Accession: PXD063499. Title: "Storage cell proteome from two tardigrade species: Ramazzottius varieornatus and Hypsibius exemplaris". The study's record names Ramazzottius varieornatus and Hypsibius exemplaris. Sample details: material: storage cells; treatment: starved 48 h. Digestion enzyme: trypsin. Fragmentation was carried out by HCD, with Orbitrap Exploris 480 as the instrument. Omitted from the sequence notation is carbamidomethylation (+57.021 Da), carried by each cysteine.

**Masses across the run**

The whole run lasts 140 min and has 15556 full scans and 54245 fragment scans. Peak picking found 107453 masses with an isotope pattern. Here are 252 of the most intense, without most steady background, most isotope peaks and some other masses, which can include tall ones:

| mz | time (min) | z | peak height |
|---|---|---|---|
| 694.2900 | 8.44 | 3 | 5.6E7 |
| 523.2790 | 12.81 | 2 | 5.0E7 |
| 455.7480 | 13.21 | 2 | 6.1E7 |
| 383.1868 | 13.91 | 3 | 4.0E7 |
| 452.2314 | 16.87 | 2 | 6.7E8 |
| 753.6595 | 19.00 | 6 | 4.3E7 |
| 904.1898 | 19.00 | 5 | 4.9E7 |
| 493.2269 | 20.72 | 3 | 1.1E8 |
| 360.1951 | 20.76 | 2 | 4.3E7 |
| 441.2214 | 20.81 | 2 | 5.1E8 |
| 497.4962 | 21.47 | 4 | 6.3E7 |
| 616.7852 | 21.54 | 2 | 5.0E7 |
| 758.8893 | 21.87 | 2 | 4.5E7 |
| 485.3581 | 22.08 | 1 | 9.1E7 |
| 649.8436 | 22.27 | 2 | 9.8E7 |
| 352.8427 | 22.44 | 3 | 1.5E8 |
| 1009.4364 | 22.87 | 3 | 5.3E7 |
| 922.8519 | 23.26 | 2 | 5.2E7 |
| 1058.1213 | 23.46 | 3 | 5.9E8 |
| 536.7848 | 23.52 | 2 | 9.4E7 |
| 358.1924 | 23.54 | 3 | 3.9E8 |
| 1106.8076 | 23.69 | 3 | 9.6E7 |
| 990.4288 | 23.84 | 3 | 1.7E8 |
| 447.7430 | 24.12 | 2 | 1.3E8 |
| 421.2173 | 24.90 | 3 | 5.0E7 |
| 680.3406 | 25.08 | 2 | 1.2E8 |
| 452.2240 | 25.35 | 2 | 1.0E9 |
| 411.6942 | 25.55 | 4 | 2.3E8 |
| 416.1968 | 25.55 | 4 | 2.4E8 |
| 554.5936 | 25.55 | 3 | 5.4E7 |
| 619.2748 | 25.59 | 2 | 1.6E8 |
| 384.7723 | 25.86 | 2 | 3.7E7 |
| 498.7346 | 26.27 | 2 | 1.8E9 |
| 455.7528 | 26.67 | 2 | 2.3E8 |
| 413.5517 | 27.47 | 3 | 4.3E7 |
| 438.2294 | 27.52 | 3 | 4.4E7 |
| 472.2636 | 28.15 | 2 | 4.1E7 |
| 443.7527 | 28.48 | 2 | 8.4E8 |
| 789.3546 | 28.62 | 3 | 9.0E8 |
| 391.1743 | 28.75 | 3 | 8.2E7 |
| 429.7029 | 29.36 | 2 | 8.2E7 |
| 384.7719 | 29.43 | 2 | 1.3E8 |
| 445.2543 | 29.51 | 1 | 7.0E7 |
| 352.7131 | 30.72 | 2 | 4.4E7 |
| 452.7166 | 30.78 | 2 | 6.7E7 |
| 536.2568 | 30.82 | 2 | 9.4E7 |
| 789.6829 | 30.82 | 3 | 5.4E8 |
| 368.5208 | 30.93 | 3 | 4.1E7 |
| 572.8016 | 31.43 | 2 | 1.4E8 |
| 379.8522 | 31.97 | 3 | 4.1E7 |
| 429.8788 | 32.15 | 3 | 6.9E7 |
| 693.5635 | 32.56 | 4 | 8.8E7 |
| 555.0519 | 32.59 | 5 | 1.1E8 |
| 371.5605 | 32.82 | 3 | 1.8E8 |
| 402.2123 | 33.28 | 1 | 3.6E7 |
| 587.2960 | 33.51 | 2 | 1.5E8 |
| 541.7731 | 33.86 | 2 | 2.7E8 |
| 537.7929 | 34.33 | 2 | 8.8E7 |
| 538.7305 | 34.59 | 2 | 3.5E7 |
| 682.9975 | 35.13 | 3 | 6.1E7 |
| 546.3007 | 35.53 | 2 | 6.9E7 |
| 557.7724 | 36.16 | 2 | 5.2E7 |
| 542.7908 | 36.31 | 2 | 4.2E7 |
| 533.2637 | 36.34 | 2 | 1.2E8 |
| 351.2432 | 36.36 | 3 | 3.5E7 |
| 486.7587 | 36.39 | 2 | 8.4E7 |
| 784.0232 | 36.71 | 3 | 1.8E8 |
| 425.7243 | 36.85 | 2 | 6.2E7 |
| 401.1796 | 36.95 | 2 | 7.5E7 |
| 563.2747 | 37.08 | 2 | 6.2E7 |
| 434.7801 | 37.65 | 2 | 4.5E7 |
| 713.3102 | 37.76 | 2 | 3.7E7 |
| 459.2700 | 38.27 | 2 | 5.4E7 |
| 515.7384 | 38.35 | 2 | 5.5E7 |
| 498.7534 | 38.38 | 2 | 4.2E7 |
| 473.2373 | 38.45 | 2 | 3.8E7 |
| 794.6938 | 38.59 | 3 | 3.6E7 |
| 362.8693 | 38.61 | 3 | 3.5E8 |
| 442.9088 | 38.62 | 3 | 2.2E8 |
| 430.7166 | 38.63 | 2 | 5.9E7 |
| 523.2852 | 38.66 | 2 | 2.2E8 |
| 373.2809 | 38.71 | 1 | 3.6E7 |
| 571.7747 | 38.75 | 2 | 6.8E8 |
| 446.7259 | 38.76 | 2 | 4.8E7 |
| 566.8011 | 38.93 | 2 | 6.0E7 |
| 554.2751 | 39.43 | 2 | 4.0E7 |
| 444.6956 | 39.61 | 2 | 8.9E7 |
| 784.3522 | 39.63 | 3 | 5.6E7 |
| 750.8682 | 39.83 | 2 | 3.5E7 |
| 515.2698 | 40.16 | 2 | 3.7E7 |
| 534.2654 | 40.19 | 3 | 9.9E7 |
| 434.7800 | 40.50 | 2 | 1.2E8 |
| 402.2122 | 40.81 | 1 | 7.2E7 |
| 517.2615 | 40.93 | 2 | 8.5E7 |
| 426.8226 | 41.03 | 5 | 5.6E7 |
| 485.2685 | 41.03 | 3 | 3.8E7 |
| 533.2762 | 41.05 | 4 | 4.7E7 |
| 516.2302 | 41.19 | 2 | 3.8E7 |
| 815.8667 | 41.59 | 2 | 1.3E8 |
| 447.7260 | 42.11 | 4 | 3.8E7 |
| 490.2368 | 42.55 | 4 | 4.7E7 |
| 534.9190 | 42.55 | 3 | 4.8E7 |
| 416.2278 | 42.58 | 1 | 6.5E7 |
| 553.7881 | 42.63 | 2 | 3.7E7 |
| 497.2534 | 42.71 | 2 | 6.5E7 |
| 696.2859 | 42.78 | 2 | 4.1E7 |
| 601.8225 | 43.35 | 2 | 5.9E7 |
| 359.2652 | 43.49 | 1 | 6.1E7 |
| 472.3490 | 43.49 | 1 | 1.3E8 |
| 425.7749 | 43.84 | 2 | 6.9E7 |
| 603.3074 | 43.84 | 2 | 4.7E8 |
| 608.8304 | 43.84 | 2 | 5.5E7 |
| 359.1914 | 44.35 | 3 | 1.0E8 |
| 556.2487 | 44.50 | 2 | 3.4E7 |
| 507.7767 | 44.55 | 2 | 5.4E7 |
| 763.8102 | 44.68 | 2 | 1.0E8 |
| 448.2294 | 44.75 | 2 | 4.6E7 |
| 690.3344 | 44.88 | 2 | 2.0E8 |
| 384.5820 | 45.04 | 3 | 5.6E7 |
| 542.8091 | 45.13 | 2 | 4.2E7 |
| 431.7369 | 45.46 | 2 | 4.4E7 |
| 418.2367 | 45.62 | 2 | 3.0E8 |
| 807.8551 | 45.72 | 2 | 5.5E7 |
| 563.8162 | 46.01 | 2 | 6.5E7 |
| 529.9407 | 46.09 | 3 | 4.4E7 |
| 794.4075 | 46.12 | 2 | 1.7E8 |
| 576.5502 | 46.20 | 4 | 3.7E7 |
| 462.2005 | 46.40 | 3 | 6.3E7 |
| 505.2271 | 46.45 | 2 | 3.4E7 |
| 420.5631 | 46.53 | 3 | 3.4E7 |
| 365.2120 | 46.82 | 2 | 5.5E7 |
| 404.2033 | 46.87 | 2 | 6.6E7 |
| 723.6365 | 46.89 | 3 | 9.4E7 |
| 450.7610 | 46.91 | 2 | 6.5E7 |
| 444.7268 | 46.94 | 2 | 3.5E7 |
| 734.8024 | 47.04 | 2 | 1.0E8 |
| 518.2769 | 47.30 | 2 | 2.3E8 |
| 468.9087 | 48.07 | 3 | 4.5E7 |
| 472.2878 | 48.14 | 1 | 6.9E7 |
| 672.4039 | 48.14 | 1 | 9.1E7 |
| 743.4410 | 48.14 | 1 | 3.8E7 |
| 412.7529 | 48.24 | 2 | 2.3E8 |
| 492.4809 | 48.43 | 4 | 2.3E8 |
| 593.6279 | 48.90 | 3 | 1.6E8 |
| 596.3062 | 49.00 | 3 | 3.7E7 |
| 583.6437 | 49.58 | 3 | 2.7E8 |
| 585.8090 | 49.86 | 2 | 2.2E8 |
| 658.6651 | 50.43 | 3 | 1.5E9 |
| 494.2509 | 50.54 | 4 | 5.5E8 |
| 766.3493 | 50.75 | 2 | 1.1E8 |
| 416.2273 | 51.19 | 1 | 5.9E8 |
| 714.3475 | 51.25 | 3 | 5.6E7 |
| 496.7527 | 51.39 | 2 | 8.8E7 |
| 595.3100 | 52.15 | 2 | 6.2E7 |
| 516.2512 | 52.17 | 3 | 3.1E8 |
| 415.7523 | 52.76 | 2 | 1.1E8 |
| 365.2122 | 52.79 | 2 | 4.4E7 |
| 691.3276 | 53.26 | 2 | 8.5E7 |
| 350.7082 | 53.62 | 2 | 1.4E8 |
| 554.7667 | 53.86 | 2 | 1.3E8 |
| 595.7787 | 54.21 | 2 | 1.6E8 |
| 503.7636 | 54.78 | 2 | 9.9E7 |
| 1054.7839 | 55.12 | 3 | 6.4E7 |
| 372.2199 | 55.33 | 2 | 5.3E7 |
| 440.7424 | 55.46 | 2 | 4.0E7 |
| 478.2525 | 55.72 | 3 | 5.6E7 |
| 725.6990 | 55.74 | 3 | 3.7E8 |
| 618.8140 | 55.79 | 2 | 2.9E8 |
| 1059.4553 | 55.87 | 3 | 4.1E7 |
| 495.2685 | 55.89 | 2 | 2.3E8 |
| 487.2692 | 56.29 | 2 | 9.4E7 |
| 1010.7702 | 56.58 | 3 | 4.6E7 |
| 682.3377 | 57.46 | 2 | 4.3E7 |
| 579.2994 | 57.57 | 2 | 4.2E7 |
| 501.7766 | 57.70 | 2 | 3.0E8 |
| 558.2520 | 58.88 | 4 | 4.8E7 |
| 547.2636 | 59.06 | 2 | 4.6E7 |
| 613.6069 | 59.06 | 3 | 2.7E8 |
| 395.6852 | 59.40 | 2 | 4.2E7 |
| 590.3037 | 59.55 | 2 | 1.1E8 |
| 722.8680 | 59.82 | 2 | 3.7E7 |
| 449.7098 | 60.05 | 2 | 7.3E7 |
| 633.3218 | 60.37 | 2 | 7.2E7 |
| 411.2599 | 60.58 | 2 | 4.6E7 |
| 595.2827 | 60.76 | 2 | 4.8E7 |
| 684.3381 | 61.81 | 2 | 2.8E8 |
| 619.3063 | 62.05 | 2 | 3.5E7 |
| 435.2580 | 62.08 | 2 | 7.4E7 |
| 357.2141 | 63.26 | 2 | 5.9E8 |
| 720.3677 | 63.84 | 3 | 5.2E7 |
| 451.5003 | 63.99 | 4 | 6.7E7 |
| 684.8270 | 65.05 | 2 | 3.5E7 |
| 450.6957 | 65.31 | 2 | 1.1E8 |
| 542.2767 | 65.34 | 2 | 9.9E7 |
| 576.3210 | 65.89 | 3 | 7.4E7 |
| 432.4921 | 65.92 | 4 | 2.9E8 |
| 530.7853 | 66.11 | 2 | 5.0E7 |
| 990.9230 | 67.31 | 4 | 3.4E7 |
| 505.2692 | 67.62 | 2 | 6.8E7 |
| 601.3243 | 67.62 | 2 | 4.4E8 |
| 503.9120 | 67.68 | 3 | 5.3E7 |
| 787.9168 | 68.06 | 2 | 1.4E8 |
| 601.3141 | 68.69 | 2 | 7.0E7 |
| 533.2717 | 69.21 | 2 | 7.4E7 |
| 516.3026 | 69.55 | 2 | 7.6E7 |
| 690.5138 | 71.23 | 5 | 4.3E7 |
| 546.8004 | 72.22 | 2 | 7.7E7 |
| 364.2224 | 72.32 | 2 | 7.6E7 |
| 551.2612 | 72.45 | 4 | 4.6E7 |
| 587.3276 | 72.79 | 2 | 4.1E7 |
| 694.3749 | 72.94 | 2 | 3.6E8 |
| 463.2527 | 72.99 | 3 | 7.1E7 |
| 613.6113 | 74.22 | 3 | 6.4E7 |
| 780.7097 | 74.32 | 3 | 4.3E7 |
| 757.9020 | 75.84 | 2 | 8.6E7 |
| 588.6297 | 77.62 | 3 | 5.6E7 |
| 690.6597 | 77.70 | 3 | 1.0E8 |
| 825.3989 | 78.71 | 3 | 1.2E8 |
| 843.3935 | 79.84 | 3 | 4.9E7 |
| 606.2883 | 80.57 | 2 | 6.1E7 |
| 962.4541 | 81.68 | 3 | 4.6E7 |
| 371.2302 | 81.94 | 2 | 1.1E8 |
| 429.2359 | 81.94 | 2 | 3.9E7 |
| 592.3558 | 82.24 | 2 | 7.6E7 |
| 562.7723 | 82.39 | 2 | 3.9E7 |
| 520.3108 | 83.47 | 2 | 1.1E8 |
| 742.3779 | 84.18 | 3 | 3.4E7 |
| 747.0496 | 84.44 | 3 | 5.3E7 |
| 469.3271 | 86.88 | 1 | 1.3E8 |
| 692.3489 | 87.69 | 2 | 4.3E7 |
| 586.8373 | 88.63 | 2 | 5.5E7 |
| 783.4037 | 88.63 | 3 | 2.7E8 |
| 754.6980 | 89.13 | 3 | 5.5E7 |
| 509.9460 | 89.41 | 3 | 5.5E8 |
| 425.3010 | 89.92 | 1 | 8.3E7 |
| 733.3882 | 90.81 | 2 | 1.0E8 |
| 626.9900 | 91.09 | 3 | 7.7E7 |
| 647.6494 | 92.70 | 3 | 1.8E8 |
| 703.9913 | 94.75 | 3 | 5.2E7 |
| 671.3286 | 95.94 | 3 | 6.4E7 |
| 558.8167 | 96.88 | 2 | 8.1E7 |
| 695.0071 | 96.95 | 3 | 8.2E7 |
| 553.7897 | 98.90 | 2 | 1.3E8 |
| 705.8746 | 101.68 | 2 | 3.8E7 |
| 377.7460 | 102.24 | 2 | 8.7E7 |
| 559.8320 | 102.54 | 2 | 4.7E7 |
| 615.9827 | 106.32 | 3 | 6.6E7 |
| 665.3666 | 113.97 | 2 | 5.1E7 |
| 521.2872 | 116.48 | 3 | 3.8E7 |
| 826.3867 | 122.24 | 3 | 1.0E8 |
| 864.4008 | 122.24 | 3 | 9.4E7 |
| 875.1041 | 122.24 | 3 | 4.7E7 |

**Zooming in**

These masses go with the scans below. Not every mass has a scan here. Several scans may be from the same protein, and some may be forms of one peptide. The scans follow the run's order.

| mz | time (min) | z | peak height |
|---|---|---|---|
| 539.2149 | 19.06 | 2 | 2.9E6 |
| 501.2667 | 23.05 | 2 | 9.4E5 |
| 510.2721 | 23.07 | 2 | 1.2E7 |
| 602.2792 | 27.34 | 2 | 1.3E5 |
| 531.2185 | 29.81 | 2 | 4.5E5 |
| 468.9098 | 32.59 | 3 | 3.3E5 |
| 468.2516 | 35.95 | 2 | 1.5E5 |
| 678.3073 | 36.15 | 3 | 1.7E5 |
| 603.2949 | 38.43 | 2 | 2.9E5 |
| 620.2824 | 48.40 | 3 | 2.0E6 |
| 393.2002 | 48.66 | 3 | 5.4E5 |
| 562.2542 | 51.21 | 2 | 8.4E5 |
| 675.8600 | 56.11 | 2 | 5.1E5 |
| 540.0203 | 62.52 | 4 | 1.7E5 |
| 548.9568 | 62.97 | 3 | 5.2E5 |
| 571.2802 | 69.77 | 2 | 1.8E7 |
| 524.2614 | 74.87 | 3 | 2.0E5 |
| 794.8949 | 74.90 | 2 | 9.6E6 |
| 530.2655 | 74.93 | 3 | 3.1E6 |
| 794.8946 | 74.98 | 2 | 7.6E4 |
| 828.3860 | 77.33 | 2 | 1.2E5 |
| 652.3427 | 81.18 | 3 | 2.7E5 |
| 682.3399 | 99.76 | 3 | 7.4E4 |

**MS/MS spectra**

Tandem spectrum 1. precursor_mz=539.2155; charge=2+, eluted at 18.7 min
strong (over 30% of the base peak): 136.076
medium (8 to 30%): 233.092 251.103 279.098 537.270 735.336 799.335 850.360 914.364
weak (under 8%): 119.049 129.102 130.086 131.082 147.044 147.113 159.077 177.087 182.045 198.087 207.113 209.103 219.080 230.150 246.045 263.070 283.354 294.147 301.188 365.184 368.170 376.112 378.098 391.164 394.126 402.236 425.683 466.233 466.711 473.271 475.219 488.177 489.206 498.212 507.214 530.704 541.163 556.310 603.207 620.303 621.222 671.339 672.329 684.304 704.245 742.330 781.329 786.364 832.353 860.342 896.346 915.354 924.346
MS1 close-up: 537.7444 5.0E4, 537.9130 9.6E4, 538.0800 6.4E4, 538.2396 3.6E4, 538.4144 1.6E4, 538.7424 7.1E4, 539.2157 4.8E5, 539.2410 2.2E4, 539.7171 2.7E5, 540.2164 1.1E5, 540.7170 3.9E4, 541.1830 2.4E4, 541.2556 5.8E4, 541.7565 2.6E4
Fragment assignments: y1 +K 147.113, y2 +M[Oxidation] 294.147, y3 +A 365.184, y4 +T 466.233, y5 +A 537.270, y6 +M[Oxidation] 684.304, y7 +D 799.335, y8 +D 914.364, b2 +YD 279.098, b3 +D 394.126, b4 +M[Oxidation] 541.163, y1-H2O 129.102, y1-NH3 130.086, y2-CH4SO 230.150, y3-CH4SO 301.188, y4-CH4SO 402.236, y5-CH4SO 473.271, y6-CH4SO 620.303, y7-CH4SO 735.336, y7-H2O 781.329, y7-H2O(2+) 391.164, y8-CH4SO 850.360, y8-H2O 896.346, b3-H2O 376.112, a2 251.103, parent-CH4SO(2+) 507.214, parent-NH3(2+) 530.704, int. M[Oxidation]A 219.080, int. DM[Oxidation] 263.070, int. DDM[Oxidation] 378.098, Imm-Y 136.076
Proposed peptide: YDDM[Oxidation]ATAM[Oxidation]K
How sure: 99%
Source protein: 14-3-3 domain-containing protein (RvY_13950-1, A0A1D1VPP8)

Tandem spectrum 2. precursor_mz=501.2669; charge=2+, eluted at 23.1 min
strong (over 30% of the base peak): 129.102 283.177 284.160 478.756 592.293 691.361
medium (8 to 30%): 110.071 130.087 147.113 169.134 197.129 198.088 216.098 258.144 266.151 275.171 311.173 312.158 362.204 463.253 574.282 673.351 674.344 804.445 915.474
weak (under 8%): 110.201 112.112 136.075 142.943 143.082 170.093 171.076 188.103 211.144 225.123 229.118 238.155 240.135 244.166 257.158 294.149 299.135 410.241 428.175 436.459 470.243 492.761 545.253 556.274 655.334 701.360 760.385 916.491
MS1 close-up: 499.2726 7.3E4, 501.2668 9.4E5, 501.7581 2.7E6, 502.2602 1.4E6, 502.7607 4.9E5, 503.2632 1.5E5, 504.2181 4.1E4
Fragment assignments: y1 +K 147.113, y2 +Q 275.171, y3 +S 362.204, y4 +T 463.253, y5 +E 592.293, y6 +V 691.361, y7 +I 804.445, b2 +NT[Dehydrated] 198.088, b3 +I 311.173, b4 +V 410.241, y1-H2O 129.102, y1-NH3 130.087, y2-NH3 258.144, y5-H2O 574.282, y6-H2O 673.351, y6-NH3 674.344, b3-NH3 294.149, a2 170.093, a3 283.177, parent-NH3(2+) 492.761, int. T[Dehydrated]I-CO 169.134, int. SQ-CO 188.103, int. T[Dehydrated]I 197.129, int. SQ 216.098, int. VE 229.118
Proposed peptide: NT[Dehydrated]IVETSQK
How sure: 85%
Source protein: 14-3-3 domain-containing protein (RvY_13950-1, A0A1D1VPP8)

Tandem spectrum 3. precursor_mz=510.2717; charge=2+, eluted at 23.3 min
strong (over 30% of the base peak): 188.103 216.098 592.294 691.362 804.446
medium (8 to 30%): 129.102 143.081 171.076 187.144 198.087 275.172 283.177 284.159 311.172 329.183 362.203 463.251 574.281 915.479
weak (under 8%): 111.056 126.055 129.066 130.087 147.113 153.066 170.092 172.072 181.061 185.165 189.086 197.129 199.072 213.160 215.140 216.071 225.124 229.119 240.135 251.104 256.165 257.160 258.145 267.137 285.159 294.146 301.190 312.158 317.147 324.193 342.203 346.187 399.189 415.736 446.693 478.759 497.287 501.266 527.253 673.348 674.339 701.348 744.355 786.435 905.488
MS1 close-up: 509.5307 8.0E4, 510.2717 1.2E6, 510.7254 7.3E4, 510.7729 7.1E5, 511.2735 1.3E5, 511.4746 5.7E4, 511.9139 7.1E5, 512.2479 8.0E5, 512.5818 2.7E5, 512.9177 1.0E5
Compared with scan 2, the neutral mass is about 18.01 Da heavier. Shared peaks include that scan's y1, y2, y3, y4, y5, y6 and y7. Shifted by that mass: scan 2's b2 to 216.098, b3 to 329.183.
Fragment assignments: y1 +K 147.113, y2 +Q 275.172, y3 +S 362.203, y4 +T 463.251, y5 +E 592.294, y6 +V 691.362, y6(2+) 346.187, y7 +I 804.446, y8 +T 905.488, b2 +NT 216.098, b3 +I 329.183, y1-H2O 129.102, y1-NH3 130.087, y2-H2O 257.160, y2-NH3 258.145, y5-H2O 574.281, y6-H2O 673.348, y6-NH3 674.339, y7-H2O 786.435, b2-H2O 198.087, b2-NH3 199.072, b3-H2O 311.172, b3-NH3 312.158, a2 188.103, a3 301.190, parent-H2O(2+) 501.266, int. TS-H2O 171.076, int. IV-CO 185.165, int. TI-CO 187.144, int. TS 189.086, int. TI-H2O 197.129, int. IV 213.160, int. TI 215.140, int. VE 229.119, int. TSQ 317.147, int. IVE-H2O 324.193, int. IVE 342.203
Proposed peptide: NTIVETSQK
How sure: 99%
Source protein: 14-3-3 domain-containing protein (RvY_13950-1, A0A1D1VPP8)

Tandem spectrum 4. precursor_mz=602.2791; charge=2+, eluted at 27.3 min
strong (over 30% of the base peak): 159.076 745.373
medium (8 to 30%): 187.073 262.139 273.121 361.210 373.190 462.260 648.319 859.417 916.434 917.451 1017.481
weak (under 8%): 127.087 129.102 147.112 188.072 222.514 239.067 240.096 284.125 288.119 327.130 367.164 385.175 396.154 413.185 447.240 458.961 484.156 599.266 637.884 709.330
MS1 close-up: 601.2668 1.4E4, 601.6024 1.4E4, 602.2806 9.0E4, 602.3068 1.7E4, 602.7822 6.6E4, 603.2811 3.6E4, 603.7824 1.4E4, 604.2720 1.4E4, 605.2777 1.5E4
Fragment assignments: y1 +K 147.112, y2 +D 262.139, y3 +V 361.210, y4 +T 462.260, y6 +GE 648.319, y7 +P 745.373, y7(2+) 373.190, y8 +N 859.417, y9 +G 916.434, y10 +T 1017.481, b2 +DA 187.073, b3 +T 288.119, y1-H2O 129.102, b4-H2O 327.130, a2 159.076, int. TGN 273.121, int. PGE 284.125, int. PGET 385.175, int. PGETVD 599.266
Proposed peptide: DATGNPGETVDK
How sure: 99%
Source protein: Uncharacterized protein (RvY_00495-1, A0A1D1UJ93)

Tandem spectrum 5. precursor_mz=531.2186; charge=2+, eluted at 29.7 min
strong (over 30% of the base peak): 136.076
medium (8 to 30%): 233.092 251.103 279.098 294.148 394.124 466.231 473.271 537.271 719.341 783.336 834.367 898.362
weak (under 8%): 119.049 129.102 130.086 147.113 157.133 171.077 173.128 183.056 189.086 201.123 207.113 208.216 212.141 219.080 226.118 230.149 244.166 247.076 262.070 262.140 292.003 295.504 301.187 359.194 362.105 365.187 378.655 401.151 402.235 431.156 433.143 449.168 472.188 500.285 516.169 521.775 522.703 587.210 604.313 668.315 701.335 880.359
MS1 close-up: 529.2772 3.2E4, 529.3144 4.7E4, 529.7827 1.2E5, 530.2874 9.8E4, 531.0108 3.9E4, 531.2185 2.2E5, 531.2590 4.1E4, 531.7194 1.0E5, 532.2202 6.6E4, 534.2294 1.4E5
Relative to scan 1, this peptide measures about 15.99 Da lighter. Shared peaks include scan 1's b2, b3, y1, y2, y3, y4 and y5. Shifted by that mass: that scan's y6 to 668.315, y7 to 783.336, y8 to 898.362.
Fragment assignments: y1 +K 147.113, y2 +M[Oxidation] 294.148, y3 +A 365.187, y4 +T 466.231, y5 +A 537.271, y6 +M 668.315, y7 +D 783.336, y8 +D 898.362, b2 +YD 279.098, b3 +D 394.124, y1-H2O 129.102, y1-NH3 130.086, y2-CH4SO 230.149, y3-CH4SO 301.187, y4-CH4SO 402.235, y5-CH4SO 473.271, y6-CH4SO 604.313, y7-CH4SO 719.341, y8-CH4SO 834.367, y8-H2O 880.359, a2 251.103, parent-NH3(2+) 522.703, int. AM[Oxidation] 219.080, int. DM 247.076, Imm-Y 136.076
Proposed peptide: YDDMATAM[Oxidation]K
How sure: 99%
Source protein: 14-3-3 domain-containing protein (RvY_13950-1, A0A1D1VPP8)

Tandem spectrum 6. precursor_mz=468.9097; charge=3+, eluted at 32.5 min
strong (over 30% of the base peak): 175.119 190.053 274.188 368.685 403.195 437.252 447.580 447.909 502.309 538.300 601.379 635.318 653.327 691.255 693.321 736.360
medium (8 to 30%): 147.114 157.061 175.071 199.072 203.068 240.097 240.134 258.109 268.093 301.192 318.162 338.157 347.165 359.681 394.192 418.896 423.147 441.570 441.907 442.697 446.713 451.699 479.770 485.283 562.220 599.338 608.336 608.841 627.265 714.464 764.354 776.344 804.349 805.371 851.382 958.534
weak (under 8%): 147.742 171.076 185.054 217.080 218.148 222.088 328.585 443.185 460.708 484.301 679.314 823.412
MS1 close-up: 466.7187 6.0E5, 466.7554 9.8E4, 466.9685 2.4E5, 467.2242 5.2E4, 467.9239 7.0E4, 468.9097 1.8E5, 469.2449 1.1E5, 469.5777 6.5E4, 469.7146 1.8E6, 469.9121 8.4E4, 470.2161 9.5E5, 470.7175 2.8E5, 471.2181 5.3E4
Fragment assignments: y1 +K 147.114, y2 +A 218.148, y4 +QR 502.309, y5 +V 601.379, y5(2+) 301.192, y6 +L 714.464, y8 +DE 958.534, y8(2+) 479.770, y10(2+) +EK 608.336, b1 +[Acetyl]-M[Oxidation] 190.053, b4 +EKD 562.220, b5 +E 691.255, b6 +L 804.349, y4-H2O 484.301, y4-NH3 485.283, y10-H2O(2+) 599.338, b5-CH4SO 627.265, parent-CH4SO(3+) 447.580, y10(2+) iso1 608.841
Proposed peptide: [Acetyl]-M[Oxidation]EKDELVQRAK
How sure: 99%
Source protein: 14-3-3 domain-containing protein (RvY_13950-1, A0A1D1VPP8)

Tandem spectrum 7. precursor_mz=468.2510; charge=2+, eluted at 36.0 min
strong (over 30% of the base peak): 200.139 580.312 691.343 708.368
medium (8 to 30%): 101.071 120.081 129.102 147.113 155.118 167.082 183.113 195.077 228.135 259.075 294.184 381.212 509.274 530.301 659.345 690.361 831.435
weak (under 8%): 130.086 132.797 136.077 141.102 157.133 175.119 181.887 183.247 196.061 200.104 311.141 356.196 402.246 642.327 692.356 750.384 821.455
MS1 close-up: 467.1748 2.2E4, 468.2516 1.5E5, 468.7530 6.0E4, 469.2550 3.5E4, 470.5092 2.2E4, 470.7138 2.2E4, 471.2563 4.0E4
Fragment assignments: y1 +K 147.113, y2 +F 294.184, y3 +S 381.212, y4 +Q 509.274, y5 +A 580.312, y6 +Q 708.368, y7 +L 821.455, b2 +NL 228.135, b3 +Q 356.196, b6 +AQS 642.327, y1-H2O 129.102, y1-NH3 130.086, y6-H2O 690.361, y6-NH3 691.343, a2 200.139, int. QA 200.104, Imm-Q 101.071, Imm-F 120.081
Proposed peptide: NLQAQSFK
How sure: 99%
Source protein: Protein FAM136A (RvY_09069-1, A0A1D1VAC3)

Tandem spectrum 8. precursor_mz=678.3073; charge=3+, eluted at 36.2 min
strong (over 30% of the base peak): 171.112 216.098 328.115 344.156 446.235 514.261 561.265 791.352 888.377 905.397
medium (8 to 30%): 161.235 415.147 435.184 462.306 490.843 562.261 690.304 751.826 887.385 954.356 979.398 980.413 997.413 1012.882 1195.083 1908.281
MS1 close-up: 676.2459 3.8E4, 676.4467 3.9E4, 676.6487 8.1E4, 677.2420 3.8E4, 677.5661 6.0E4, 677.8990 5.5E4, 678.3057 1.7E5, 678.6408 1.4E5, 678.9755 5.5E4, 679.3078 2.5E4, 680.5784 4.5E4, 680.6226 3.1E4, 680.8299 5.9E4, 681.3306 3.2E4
Fragment assignments: y4 446.235, y5 +D 561.265, y6 +E 690.304, y7 +T 791.352, y8 +N 905.397, b2 +AV 171.112, b5 +SQQ 514.261, y8-H2O 887.385, b10-H2O 997.413, int. SQ 216.098, int. PDD 328.115, int. SQQ 344.156, int. PDDS 415.147
Proposed peptide: AVSQQPDDSSINTEDGNQK
How sure: 90%
Source protein: Uncharacterized protein (RvY_00495-1, A0A1D1UJ93)

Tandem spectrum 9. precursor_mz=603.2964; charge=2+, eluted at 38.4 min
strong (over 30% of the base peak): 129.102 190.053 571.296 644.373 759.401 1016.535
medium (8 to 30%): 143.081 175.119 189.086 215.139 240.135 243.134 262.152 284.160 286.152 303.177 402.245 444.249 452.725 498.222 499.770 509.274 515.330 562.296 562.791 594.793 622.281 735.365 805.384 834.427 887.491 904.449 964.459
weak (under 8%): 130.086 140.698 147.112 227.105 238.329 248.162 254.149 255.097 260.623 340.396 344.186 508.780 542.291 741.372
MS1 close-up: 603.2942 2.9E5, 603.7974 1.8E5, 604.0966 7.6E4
Relative to scan 6, this peptide measures about 199.13 Da lighter. Recurring here: that scan's b1. Moved by the same mass: scan 6's y4 to 303.177 (y2 here), y5 to 402.245 (y3 here), y6 to 515.330 (y4 here), y8 to 759.401 (y6 here).
Fragment assignments: y1 +R 175.119, y2 +Q 303.177, y3 +V 402.245, y4 +L 515.330, y5 +E 644.373, y6 +D 759.401, y7 +K 887.491, y7(2+) 444.249, y8 +E 1016.535, b1 +[Acetyl]-M[Oxidation] 190.053, y2-NH3 286.152, y8-H2O(2+) 499.770, b2-CH4SO 255.097, b4-CH4SO 498.222, parent-CH4SO(2+) 571.296, int. EL-CO 215.139, int. EL 243.134
Proposed peptide: [Acetyl]-M[Oxidation]EKDELVQR
How sure: 99%
Source protein: 14-3-3 domain-containing protein (RvY_13950-1, A0A1D1VPP8)

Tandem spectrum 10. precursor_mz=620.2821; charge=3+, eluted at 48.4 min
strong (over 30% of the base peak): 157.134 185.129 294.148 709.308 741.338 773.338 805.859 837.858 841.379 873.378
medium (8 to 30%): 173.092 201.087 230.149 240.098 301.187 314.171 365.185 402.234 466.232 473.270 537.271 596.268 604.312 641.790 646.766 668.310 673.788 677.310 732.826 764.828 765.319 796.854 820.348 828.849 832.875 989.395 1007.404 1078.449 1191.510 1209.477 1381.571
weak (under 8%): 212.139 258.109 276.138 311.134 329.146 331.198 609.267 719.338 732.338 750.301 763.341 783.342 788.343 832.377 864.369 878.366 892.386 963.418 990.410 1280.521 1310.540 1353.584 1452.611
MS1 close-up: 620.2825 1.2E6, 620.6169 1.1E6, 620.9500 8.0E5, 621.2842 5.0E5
Compared with scan 1, the neutral mass is about 781.41 Da heavier. Recurring here: that scan's y2, y3, y4 and y5.
Fragment assignments: y2 +M[Oxidation]K 294.148, y3 +A 365.185, y4 +T 466.232, y5 +A 537.271, y6 +M 668.310, y7 +D 783.342, y10(2+) +RYD 609.267, y11(2+) +E 673.788, y12(2+) +A 709.308, y13(2+) +Q 773.338, y14(2+) +E 837.858, y15(2+) +A 873.378, b2 +LA 185.129, b3 +E 314.171, b10(2+) 596.268, y2-CH4SO 230.149, y2-H2O 276.138, y3-CH4SO 301.187, y4-CH4SO 402.234, y5-CH4SO 473.270, y6-CH4SO 604.312, y7-CH4SO 719.338, y11-CH4SO(2+) 641.790, y12-CH4SO(2+) 677.310, y13-CH4SO(2+) 741.338, y13-NH3(2+) 764.828, y14-CH4SO(2+) 805.859, y14-H2O(2+) 828.849, y15-CH4SO(2+) 841.379, y15-H2O(2+) 864.369, a2 157.134, int. AT 173.092, int. AE 201.087, int. EQ-H2O 240.098, int. EQ 258.109, int. AEQ-H2O 311.134, int. AEQ 329.146
Proposed peptide: LAEQAERYDDMATAM[Oxidation]K
How sure: 99%
Source protein: 14-3-3 domain-containing protein (RvY_13950-1, A0A1D1VPP8)

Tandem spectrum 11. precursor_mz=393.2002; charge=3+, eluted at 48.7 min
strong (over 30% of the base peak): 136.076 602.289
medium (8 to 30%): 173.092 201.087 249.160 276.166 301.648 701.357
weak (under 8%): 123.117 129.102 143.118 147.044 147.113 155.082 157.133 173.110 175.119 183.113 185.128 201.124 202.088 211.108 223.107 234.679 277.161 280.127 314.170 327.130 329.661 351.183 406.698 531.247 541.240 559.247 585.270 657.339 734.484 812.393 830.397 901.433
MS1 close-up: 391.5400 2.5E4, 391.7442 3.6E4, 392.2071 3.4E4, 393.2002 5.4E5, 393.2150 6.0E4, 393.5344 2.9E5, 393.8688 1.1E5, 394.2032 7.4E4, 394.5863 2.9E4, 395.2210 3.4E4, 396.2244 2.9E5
Fragment assignments: y1 +R 175.119, y2 +T 276.166, y5 +T[Dehydrated]GD 531.247, y6 +A 602.289, y6(2+) 301.648, y7 +V 701.357, y7(2+) 351.183, y8 +E 830.397, y9 +A 901.433, y8-H2O 812.393, y8-H2O(2+) 406.698, a2 249.160, int. AT[Dehydrated] 155.082, int. LA-CO 157.133, int. AE-CO 173.092, int. LA 185.128, int. AE 201.087, int. LAE 314.170, int. AT[Dehydrated]GD 327.130, Imm-Y 136.076, int. AE iso1 202.088
Proposed peptide: YLAEVAT[Dehydrated]GDTR
How sure: 60%
Next best: YLAEVATGD[Dehydrated]TR [25%]
Too few site-determining ions to place the modification firmly.
Source protein: 14-3-3 domain-containing protein (RvY_13950-1, A0A1D1VPP8)

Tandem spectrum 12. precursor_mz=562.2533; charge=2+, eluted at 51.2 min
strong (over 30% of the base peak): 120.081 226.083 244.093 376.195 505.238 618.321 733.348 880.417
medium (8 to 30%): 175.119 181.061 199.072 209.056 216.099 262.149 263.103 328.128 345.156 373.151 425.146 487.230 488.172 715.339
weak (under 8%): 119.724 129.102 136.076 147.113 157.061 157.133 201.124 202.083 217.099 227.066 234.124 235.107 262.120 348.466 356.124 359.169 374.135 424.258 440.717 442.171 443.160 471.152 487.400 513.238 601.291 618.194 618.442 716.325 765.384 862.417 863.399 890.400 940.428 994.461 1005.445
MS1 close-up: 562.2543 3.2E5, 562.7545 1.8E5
Fragment assignments: y1 +R 175.119, y2 +S 262.149, y3 +N 376.195, y4 +E 505.238, y5 +L 618.321, y6 +D 733.348, y7 +F 880.417, y7(2+) 440.717, y8 +N 994.461, b2 +EN 244.093, y3-NH3 359.169, y4-H2O 487.230, y5-NH3 601.291, y6-H2O 715.339, y6-NH3 716.325, y7-NH3 863.399, b2-H2O 226.083, b2-NH3 227.066, b3-H2O 373.151, b3-NH3 374.135, a2 216.099, int. NS 202.083, int. NF-CO 234.124, int. FD-CO 235.107, int. NF 262.120, int. FD 263.103, Imm-F 120.081
Proposed peptide: ENFDLENSR
How sure: 99%
Source protein: ADP-ribosylation factor-like protein 6-interacting protein 1 (RvY_04104-1, A0A1D1V0H3)

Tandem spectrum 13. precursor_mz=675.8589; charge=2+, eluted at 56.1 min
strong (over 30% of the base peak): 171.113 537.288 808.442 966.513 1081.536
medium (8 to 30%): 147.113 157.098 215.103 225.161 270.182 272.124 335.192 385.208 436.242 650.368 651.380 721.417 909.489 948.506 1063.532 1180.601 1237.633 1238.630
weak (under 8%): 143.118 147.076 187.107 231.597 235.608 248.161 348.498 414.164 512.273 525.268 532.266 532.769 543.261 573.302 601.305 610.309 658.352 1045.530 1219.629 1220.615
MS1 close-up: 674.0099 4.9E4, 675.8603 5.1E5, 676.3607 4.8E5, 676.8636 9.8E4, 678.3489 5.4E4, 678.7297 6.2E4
Fragment assignments: y1 +K 147.113, y2 +T 248.161, y3 +S 335.192, y4 +T 436.242, y5 +T 537.288, y6 +L 650.368, y7 +A 721.417, y8 +S 808.442, y9 +T 909.489, y10 +G 966.513, y11 +D 1081.536, y12 +V 1180.601, y13 +G 1237.633, b2 +LG 171.113, b3 +V 270.182, b4 +D 385.208, y10-H2O 948.506, y11-H2O 1063.532, y11-H2O(2+) 532.266, y13-H2O 1219.629, y13-NH3 1220.615, y13-H2O(2+) 610.309, b6-H2O 525.268, a2 143.118, int. GV 157.098, int. VD-CO 187.107, int. VD 215.103, int. GVD 272.124, y13 iso1 1238.630
Proposed peptide: LGVDGTSALTTSTK
How sure: 99%
Source protein: Uncharacterized protein (RvY_00495-1, A0A1D1UJ93)

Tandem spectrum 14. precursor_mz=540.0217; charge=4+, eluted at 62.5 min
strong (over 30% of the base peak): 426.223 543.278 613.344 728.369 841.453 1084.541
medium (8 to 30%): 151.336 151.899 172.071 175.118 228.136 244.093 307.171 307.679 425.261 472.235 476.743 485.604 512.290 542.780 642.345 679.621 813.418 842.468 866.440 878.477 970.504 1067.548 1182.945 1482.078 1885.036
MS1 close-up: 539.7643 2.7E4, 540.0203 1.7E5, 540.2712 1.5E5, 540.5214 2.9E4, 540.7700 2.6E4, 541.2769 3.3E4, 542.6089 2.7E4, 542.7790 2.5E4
Fragment assignments: y1 +R 175.118, y3 +HL 425.261, y4 +S 512.290, y5 +T 613.344, y5(2+) 307.171, y6 +D 728.369, y7 +I 841.453, y8 +E 970.504, y9 +N 1084.541, y9(2+) 542.780, b4 472.235, b5 +A 543.278, b6 +V 642.345, b8 +NG 813.418, y8-H2O(2+) 476.743, int. NG 172.071, int. LN 228.136, int. NE 244.093
Proposed peptide: KVEDAVNGM[Oxidation]LNEIDTSHLR
How sure: 99%
Source protein: Protein FAM136A (RvY_09069-1, A0A1D1VAC3)

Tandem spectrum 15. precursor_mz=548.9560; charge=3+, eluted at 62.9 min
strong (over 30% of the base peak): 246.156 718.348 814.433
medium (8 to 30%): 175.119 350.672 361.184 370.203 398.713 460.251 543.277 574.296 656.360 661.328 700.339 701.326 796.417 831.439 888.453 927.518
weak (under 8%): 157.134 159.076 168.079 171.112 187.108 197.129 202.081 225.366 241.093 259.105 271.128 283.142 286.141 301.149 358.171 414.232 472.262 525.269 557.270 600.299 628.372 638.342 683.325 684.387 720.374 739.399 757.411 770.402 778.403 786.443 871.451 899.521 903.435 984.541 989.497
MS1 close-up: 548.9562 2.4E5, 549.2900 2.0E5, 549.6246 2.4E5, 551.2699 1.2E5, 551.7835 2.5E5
Fragment assignments: y1 +R 175.119, y2 +A 246.156, y3 +D 361.184, y4 +V 460.251, y5 +N 574.296, y6 +S 661.328, y7 +G 718.348, y8 +L 831.439, y9 +G 888.453, y10 +T 989.497, b3 +KGD 301.149, b4 +L 414.232, b5 +E 543.277, b6 +L 656.360, b7 +T 757.411, b8 +G 814.433, b9 +L 927.518, b10 +G 984.541, y5-NH3 557.270, y7-H2O 700.339, y7-NH3 701.326, y7-H2O(2+) 350.672, b3-H2O 283.142, b5-H2O 525.269, b7-H2O 739.399, b7-H2O(2+) 370.203, b8-H2O 796.417, b8-H2O(2+) 398.713, a6 628.372, a9 899.521, int. TG 159.076, int. GL 171.112, int. SN 202.081, int. GSN-H2O 241.093, int. GSN 259.105, int. GDL 286.141, int. GSNV 358.171
Proposed peptide: KGDLELTGLGSNVDAR
How sure: 99%
Source protein: ADP-ribosylation factor-like protein 6-interacting protein 1 (RvY_04104-1, A0A1D1V0H3)

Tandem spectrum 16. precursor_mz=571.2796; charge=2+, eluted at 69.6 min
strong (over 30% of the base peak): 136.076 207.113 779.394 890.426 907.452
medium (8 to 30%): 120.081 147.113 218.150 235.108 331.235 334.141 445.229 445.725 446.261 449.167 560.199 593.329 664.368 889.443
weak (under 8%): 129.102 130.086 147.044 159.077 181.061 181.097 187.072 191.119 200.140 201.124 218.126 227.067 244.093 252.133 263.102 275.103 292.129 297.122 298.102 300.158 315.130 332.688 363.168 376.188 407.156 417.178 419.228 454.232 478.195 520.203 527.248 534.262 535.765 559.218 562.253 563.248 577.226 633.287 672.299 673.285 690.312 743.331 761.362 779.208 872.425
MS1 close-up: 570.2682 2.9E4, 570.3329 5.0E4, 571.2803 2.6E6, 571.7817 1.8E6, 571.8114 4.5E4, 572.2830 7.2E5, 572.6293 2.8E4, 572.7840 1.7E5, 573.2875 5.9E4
Fragment assignments: y1 +K 147.113, y2 +A 218.150, y3 +I 331.235, y4 +D 446.261, y5 +F 593.329, y6 +A 664.368, y6(2+) 332.688, y7 +D 779.394, y8 +Q 907.452, y8(2+) 454.232, y9(2+) +Y 535.765, b2 +AY 235.108, b3 +Q 363.168, b4 +D 478.195, y1-H2O 129.102, y1-NH3 130.086, y2-H2O 200.140, y2-NH3 201.124, y8-H2O 889.443, y8-NH3 890.426, y8-H2O(2+) 445.229, y9-NH3(2+) 527.248, a2 207.113, int. DA-CO 159.077, int. DA 187.072, int. QD 244.093, int. FD 263.102, int. YQ 292.129, int. DIA 300.158, int. QDA 315.130, int. DAF 334.141, int. FDI 376.188, int. YQD 407.156, int. DAFD 449.167, Imm-F 120.081, Imm-Y 136.076
Proposed peptide: AYQDAFDIAK
How sure: 99%
Source protein: 14-3-3 domain-containing protein (RvY_13950-1, A0A1D1VPP8)

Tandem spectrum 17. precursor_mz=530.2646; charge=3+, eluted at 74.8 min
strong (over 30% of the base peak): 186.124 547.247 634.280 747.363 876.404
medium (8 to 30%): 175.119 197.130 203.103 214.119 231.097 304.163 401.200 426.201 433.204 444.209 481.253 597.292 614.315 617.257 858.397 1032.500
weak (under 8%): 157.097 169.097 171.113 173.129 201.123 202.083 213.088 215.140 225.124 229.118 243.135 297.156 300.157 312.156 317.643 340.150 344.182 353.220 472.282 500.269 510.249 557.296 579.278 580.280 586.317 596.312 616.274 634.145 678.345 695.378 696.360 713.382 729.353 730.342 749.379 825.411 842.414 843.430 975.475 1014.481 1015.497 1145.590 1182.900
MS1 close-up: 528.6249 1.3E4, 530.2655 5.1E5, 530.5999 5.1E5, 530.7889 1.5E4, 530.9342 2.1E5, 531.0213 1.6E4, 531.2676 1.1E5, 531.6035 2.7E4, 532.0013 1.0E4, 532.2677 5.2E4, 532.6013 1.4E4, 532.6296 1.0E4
Fragment assignments: y1 +R 175.119, y2 +E 304.163, y3 +E 433.204, y4 +N 547.247, y5 +S 634.280, y5(2+) 317.643, y6 +L 747.363, y7 +E 876.404, y8 +V 975.475, y9 +G 1032.500, y10 +L 1145.590, b2 +NV 214.119, b4 +TE 444.209, b5 +L 557.296, b6 +G 614.315, b7 +V 713.382, b8 +E 842.414, y5-H2O 616.274, y5-NH3 617.257, y6-H2O 729.353, y6-NH3 730.342, y7-H2O 858.397, y9-H2O 1014.481, b3-H2O 297.156, b4-H2O 426.201, b6-H2O 596.312, b6-NH3 597.292, b7-H2O 695.378, b7-NH3 696.360, b8-NH3 825.411, a2 186.124, a6 586.317, int. GV 157.097, int. LG 171.113, int. VT-CO 173.129, int. VT 201.123, int. SN 202.083, int. TE-CO 203.103, int. TE-H2O 213.088, int. EL-CO 215.140, int. EL-H2O 225.124, int. VE 229.118, int. TE 231.097, int. EL 243.135, int. ELG 300.157, int. TEL 344.182, int. TELG 401.200
Proposed peptide: NVTELGVELSNEER
How sure: 99%
Source protein: 14-3-3 domain-containing protein (RvY_13950-1, A0A1D1VPP8)

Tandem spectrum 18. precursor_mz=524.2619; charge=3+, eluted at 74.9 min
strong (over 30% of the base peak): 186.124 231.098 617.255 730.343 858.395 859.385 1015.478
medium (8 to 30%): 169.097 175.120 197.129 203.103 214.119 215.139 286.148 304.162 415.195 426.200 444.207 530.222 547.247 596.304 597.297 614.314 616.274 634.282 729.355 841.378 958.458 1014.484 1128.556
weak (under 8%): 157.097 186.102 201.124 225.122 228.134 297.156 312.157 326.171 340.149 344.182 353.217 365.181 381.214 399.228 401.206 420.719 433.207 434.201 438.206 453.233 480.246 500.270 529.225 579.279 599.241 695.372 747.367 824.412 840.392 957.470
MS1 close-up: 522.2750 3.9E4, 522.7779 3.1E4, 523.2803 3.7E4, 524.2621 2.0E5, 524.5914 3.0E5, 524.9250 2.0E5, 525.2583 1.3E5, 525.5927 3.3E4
Fragment assignments: none
Proposed peptide: unidentified

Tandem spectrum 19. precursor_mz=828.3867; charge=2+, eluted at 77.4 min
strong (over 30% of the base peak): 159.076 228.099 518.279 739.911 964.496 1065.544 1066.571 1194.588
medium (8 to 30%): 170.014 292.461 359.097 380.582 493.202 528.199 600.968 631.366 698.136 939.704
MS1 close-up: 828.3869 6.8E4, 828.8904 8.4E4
Fragment assignments: y4 518.279, y5 +L 631.366, y8 +GEF 964.496, y9 +T 1065.544, y10 +E 1194.588, b2 +GT 159.076, b3-H2O 228.099
Proposed peptide: GTSSEETGEFLELEK
How sure: 90%
Source protein: Uncharacterized protein (RvY_07710-1, A0A1D1V3A0)

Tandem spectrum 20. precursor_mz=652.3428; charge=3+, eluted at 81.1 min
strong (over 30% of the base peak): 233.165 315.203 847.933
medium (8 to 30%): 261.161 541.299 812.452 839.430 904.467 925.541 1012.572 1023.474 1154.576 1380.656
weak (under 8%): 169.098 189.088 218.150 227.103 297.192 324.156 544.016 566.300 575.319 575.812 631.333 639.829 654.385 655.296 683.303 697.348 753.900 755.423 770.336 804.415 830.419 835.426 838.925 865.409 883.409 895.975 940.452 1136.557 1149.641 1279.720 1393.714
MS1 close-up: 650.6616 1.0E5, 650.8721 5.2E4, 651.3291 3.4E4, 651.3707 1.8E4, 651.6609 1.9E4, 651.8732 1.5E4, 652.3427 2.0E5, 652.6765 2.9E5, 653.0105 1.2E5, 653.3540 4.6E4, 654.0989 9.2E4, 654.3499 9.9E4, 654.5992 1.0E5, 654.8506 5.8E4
Fragment assignments: y2 +AK 218.150, y3 +P 315.203, y5 +PE 541.299, y6 +L 654.385, y7 +T 755.423, y8 +G 812.452, y9 +L 925.541, y10 +S 1012.572, y11 +H 1149.641, y11(2+) 575.319, y12(2+) +E 639.829, y13 +D 1393.714, y13(2+) 697.348, y14(2+) +L 753.900, y15(2+) +T 804.415, y16(2+) +S 847.933, y17(2+) +L 904.467, b2 +FL 261.161, y3-H2O 297.192, y12-NH3(2+) 631.333, y16-H2O(2+) 838.925, y16-NH3(2+) 839.430, y17-NH3(2+) 895.975, a2 233.165, int. PA 169.098, int. ST 189.088, int. PE 227.103, int. PEP 324.156
Proposed peptide: FLSTLDEHSLGTLPEPAK
How sure: 99%
Source protein: Uncharacterized protein (RvY_00495-1, A0A1D1UJ93)

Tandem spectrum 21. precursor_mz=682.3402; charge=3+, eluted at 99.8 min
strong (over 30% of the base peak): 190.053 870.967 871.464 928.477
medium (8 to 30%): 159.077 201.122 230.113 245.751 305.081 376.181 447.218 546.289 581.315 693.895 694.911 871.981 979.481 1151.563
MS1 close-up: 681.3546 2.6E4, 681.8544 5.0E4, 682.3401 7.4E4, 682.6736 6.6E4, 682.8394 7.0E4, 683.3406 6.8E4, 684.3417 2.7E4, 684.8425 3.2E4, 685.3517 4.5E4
Fragment assignments: y3 +NDK 376.181, y4 +A 447.218, y5 +V 546.289, y12(2+) 693.895, y15(2+) +PEQ 870.967, y16(2+) +D 928.477, b1 +[Acetyl]-M[Oxidation] 190.053, b2 +D 305.081, y15(2+) iso1 871.464
Proposed peptide: [Acetyl]-M[Oxidation]DPEQPFRVDIIVANDK
How sure: 90%
Source protein: dihydrofolate reductase (RvY_13380-1, A0A1D1VT04)

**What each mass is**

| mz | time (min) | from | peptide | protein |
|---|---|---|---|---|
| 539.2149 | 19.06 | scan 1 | YDDM[Oxidation]ATAM[Oxidation]K | 14-3-3 domain-containing protein (A0A1D1VPP8) |
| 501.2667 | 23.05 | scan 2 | NT[Dehydrated]IVETSQK | 14-3-3 domain-containing protein (A0A1D1VPP8) |
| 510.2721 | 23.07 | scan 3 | NTIVETSQK | 14-3-3 domain-containing protein (A0A1D1VPP8) |
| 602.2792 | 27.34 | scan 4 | DATGNPGETVDK | Uncharacterized protein (A0A1D1UJ93) |
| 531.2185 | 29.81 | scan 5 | YDDMATAM[Oxidation]K | 14-3-3 domain-containing protein (A0A1D1VPP8) |
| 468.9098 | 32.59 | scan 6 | [Acetyl]-M[Oxidation]EKDELVQRAK | 14-3-3 domain-containing protein (A0A1D1VPP8) |
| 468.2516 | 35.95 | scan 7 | NLQAQSFK | Protein FAM136A (A0A1D1VAC3) |
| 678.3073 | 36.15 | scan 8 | AVSQQPDDSSINTEDGNQK | Uncharacterized protein (A0A1D1UJ93) |
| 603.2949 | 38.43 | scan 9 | [Acetyl]-M[Oxidation]EKDELVQR | 14-3-3 domain-containing protein (A0A1D1VPP8) |
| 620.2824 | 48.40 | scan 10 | LAEQAERYDDMATAM[Oxidation]K | 14-3-3 domain-containing protein (A0A1D1VPP8) |
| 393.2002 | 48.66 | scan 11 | YLAEVAT[Dehydrated]GDTR (site uncertain) | 14-3-3 domain-containing protein (A0A1D1VPP8) |
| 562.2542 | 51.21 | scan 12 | ENFDLENSR | ADP-ribosylation factor-like protein 6-interacting protein 1 (A0A1D1V0H3) |
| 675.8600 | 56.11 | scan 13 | LGVDGTSALTTSTK | Uncharacterized protein (A0A1D1UJ93) |
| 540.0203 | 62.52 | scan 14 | KVEDAVNGM[Oxidation]LNEIDTSHLR | Protein FAM136A (A0A1D1VAC3) |
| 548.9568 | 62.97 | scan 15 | KGDLELTGLGSNVDAR | ADP-ribosylation factor-like protein 6-interacting protein 1 (A0A1D1V0H3) |
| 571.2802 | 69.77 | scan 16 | AYQDAFDIAK | 14-3-3 domain-containing protein (A0A1D1VPP8) |
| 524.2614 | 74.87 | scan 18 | not assigned | - |
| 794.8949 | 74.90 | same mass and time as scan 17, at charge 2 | NVTELGVELSNEER | 14-3-3 domain-containing protein (A0A1D1VPP8) |
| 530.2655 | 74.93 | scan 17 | NVTELGVELSNEER | 14-3-3 domain-containing protein (A0A1D1VPP8) |
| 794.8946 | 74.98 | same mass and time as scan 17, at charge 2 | NVTELGVELSNEER | 14-3-3 domain-containing protein (A0A1D1VPP8) |
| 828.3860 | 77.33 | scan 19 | GTSSEETGEFLELEK | Uncharacterized protein (A0A1D1V3A0) |
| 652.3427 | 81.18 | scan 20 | FLSTLDEHSLGTLPEPAK | Uncharacterized protein (A0A1D1UJ93) |
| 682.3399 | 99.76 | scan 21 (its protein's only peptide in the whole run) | [Acetyl]-M[Oxidation]DPEQPFRVDIIVANDK | dihydrofolate reductase (A0A1D1VT04) (rests on one peptide) |

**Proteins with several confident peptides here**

- Scans 1, 2, 3, 5, 6, 9, 10, 11, 16 and 17: 8 peptides of 14-3-3 domain-containing protein (RvY_13950-1, A0A1D1VPP8). These scans cover residues 1-41 and 128-157 of its 245 residues.
- Scans 4, 8, 13 and 20: 4 peptides of Uncharacterized protein (RvY_00495-1, A0A1D1UJ93). These scans cover residues 194-205, 243-261, 303-320 and 345-358 of its 406 residues.
- Scans 7 and 14: 2 peptides of Protein FAM136A (RvY_09069-1, A0A1D1VAC3). These scans cover residues 7-33 of its 137 residues.
- Scans 12 and 15: 2 peptides of ADP-ribosylation factor-like protein 6-interacting protein 1 (RvY_04104-1, A0A1D1V0H3). These scans cover residues 17-41 of its 232 residues.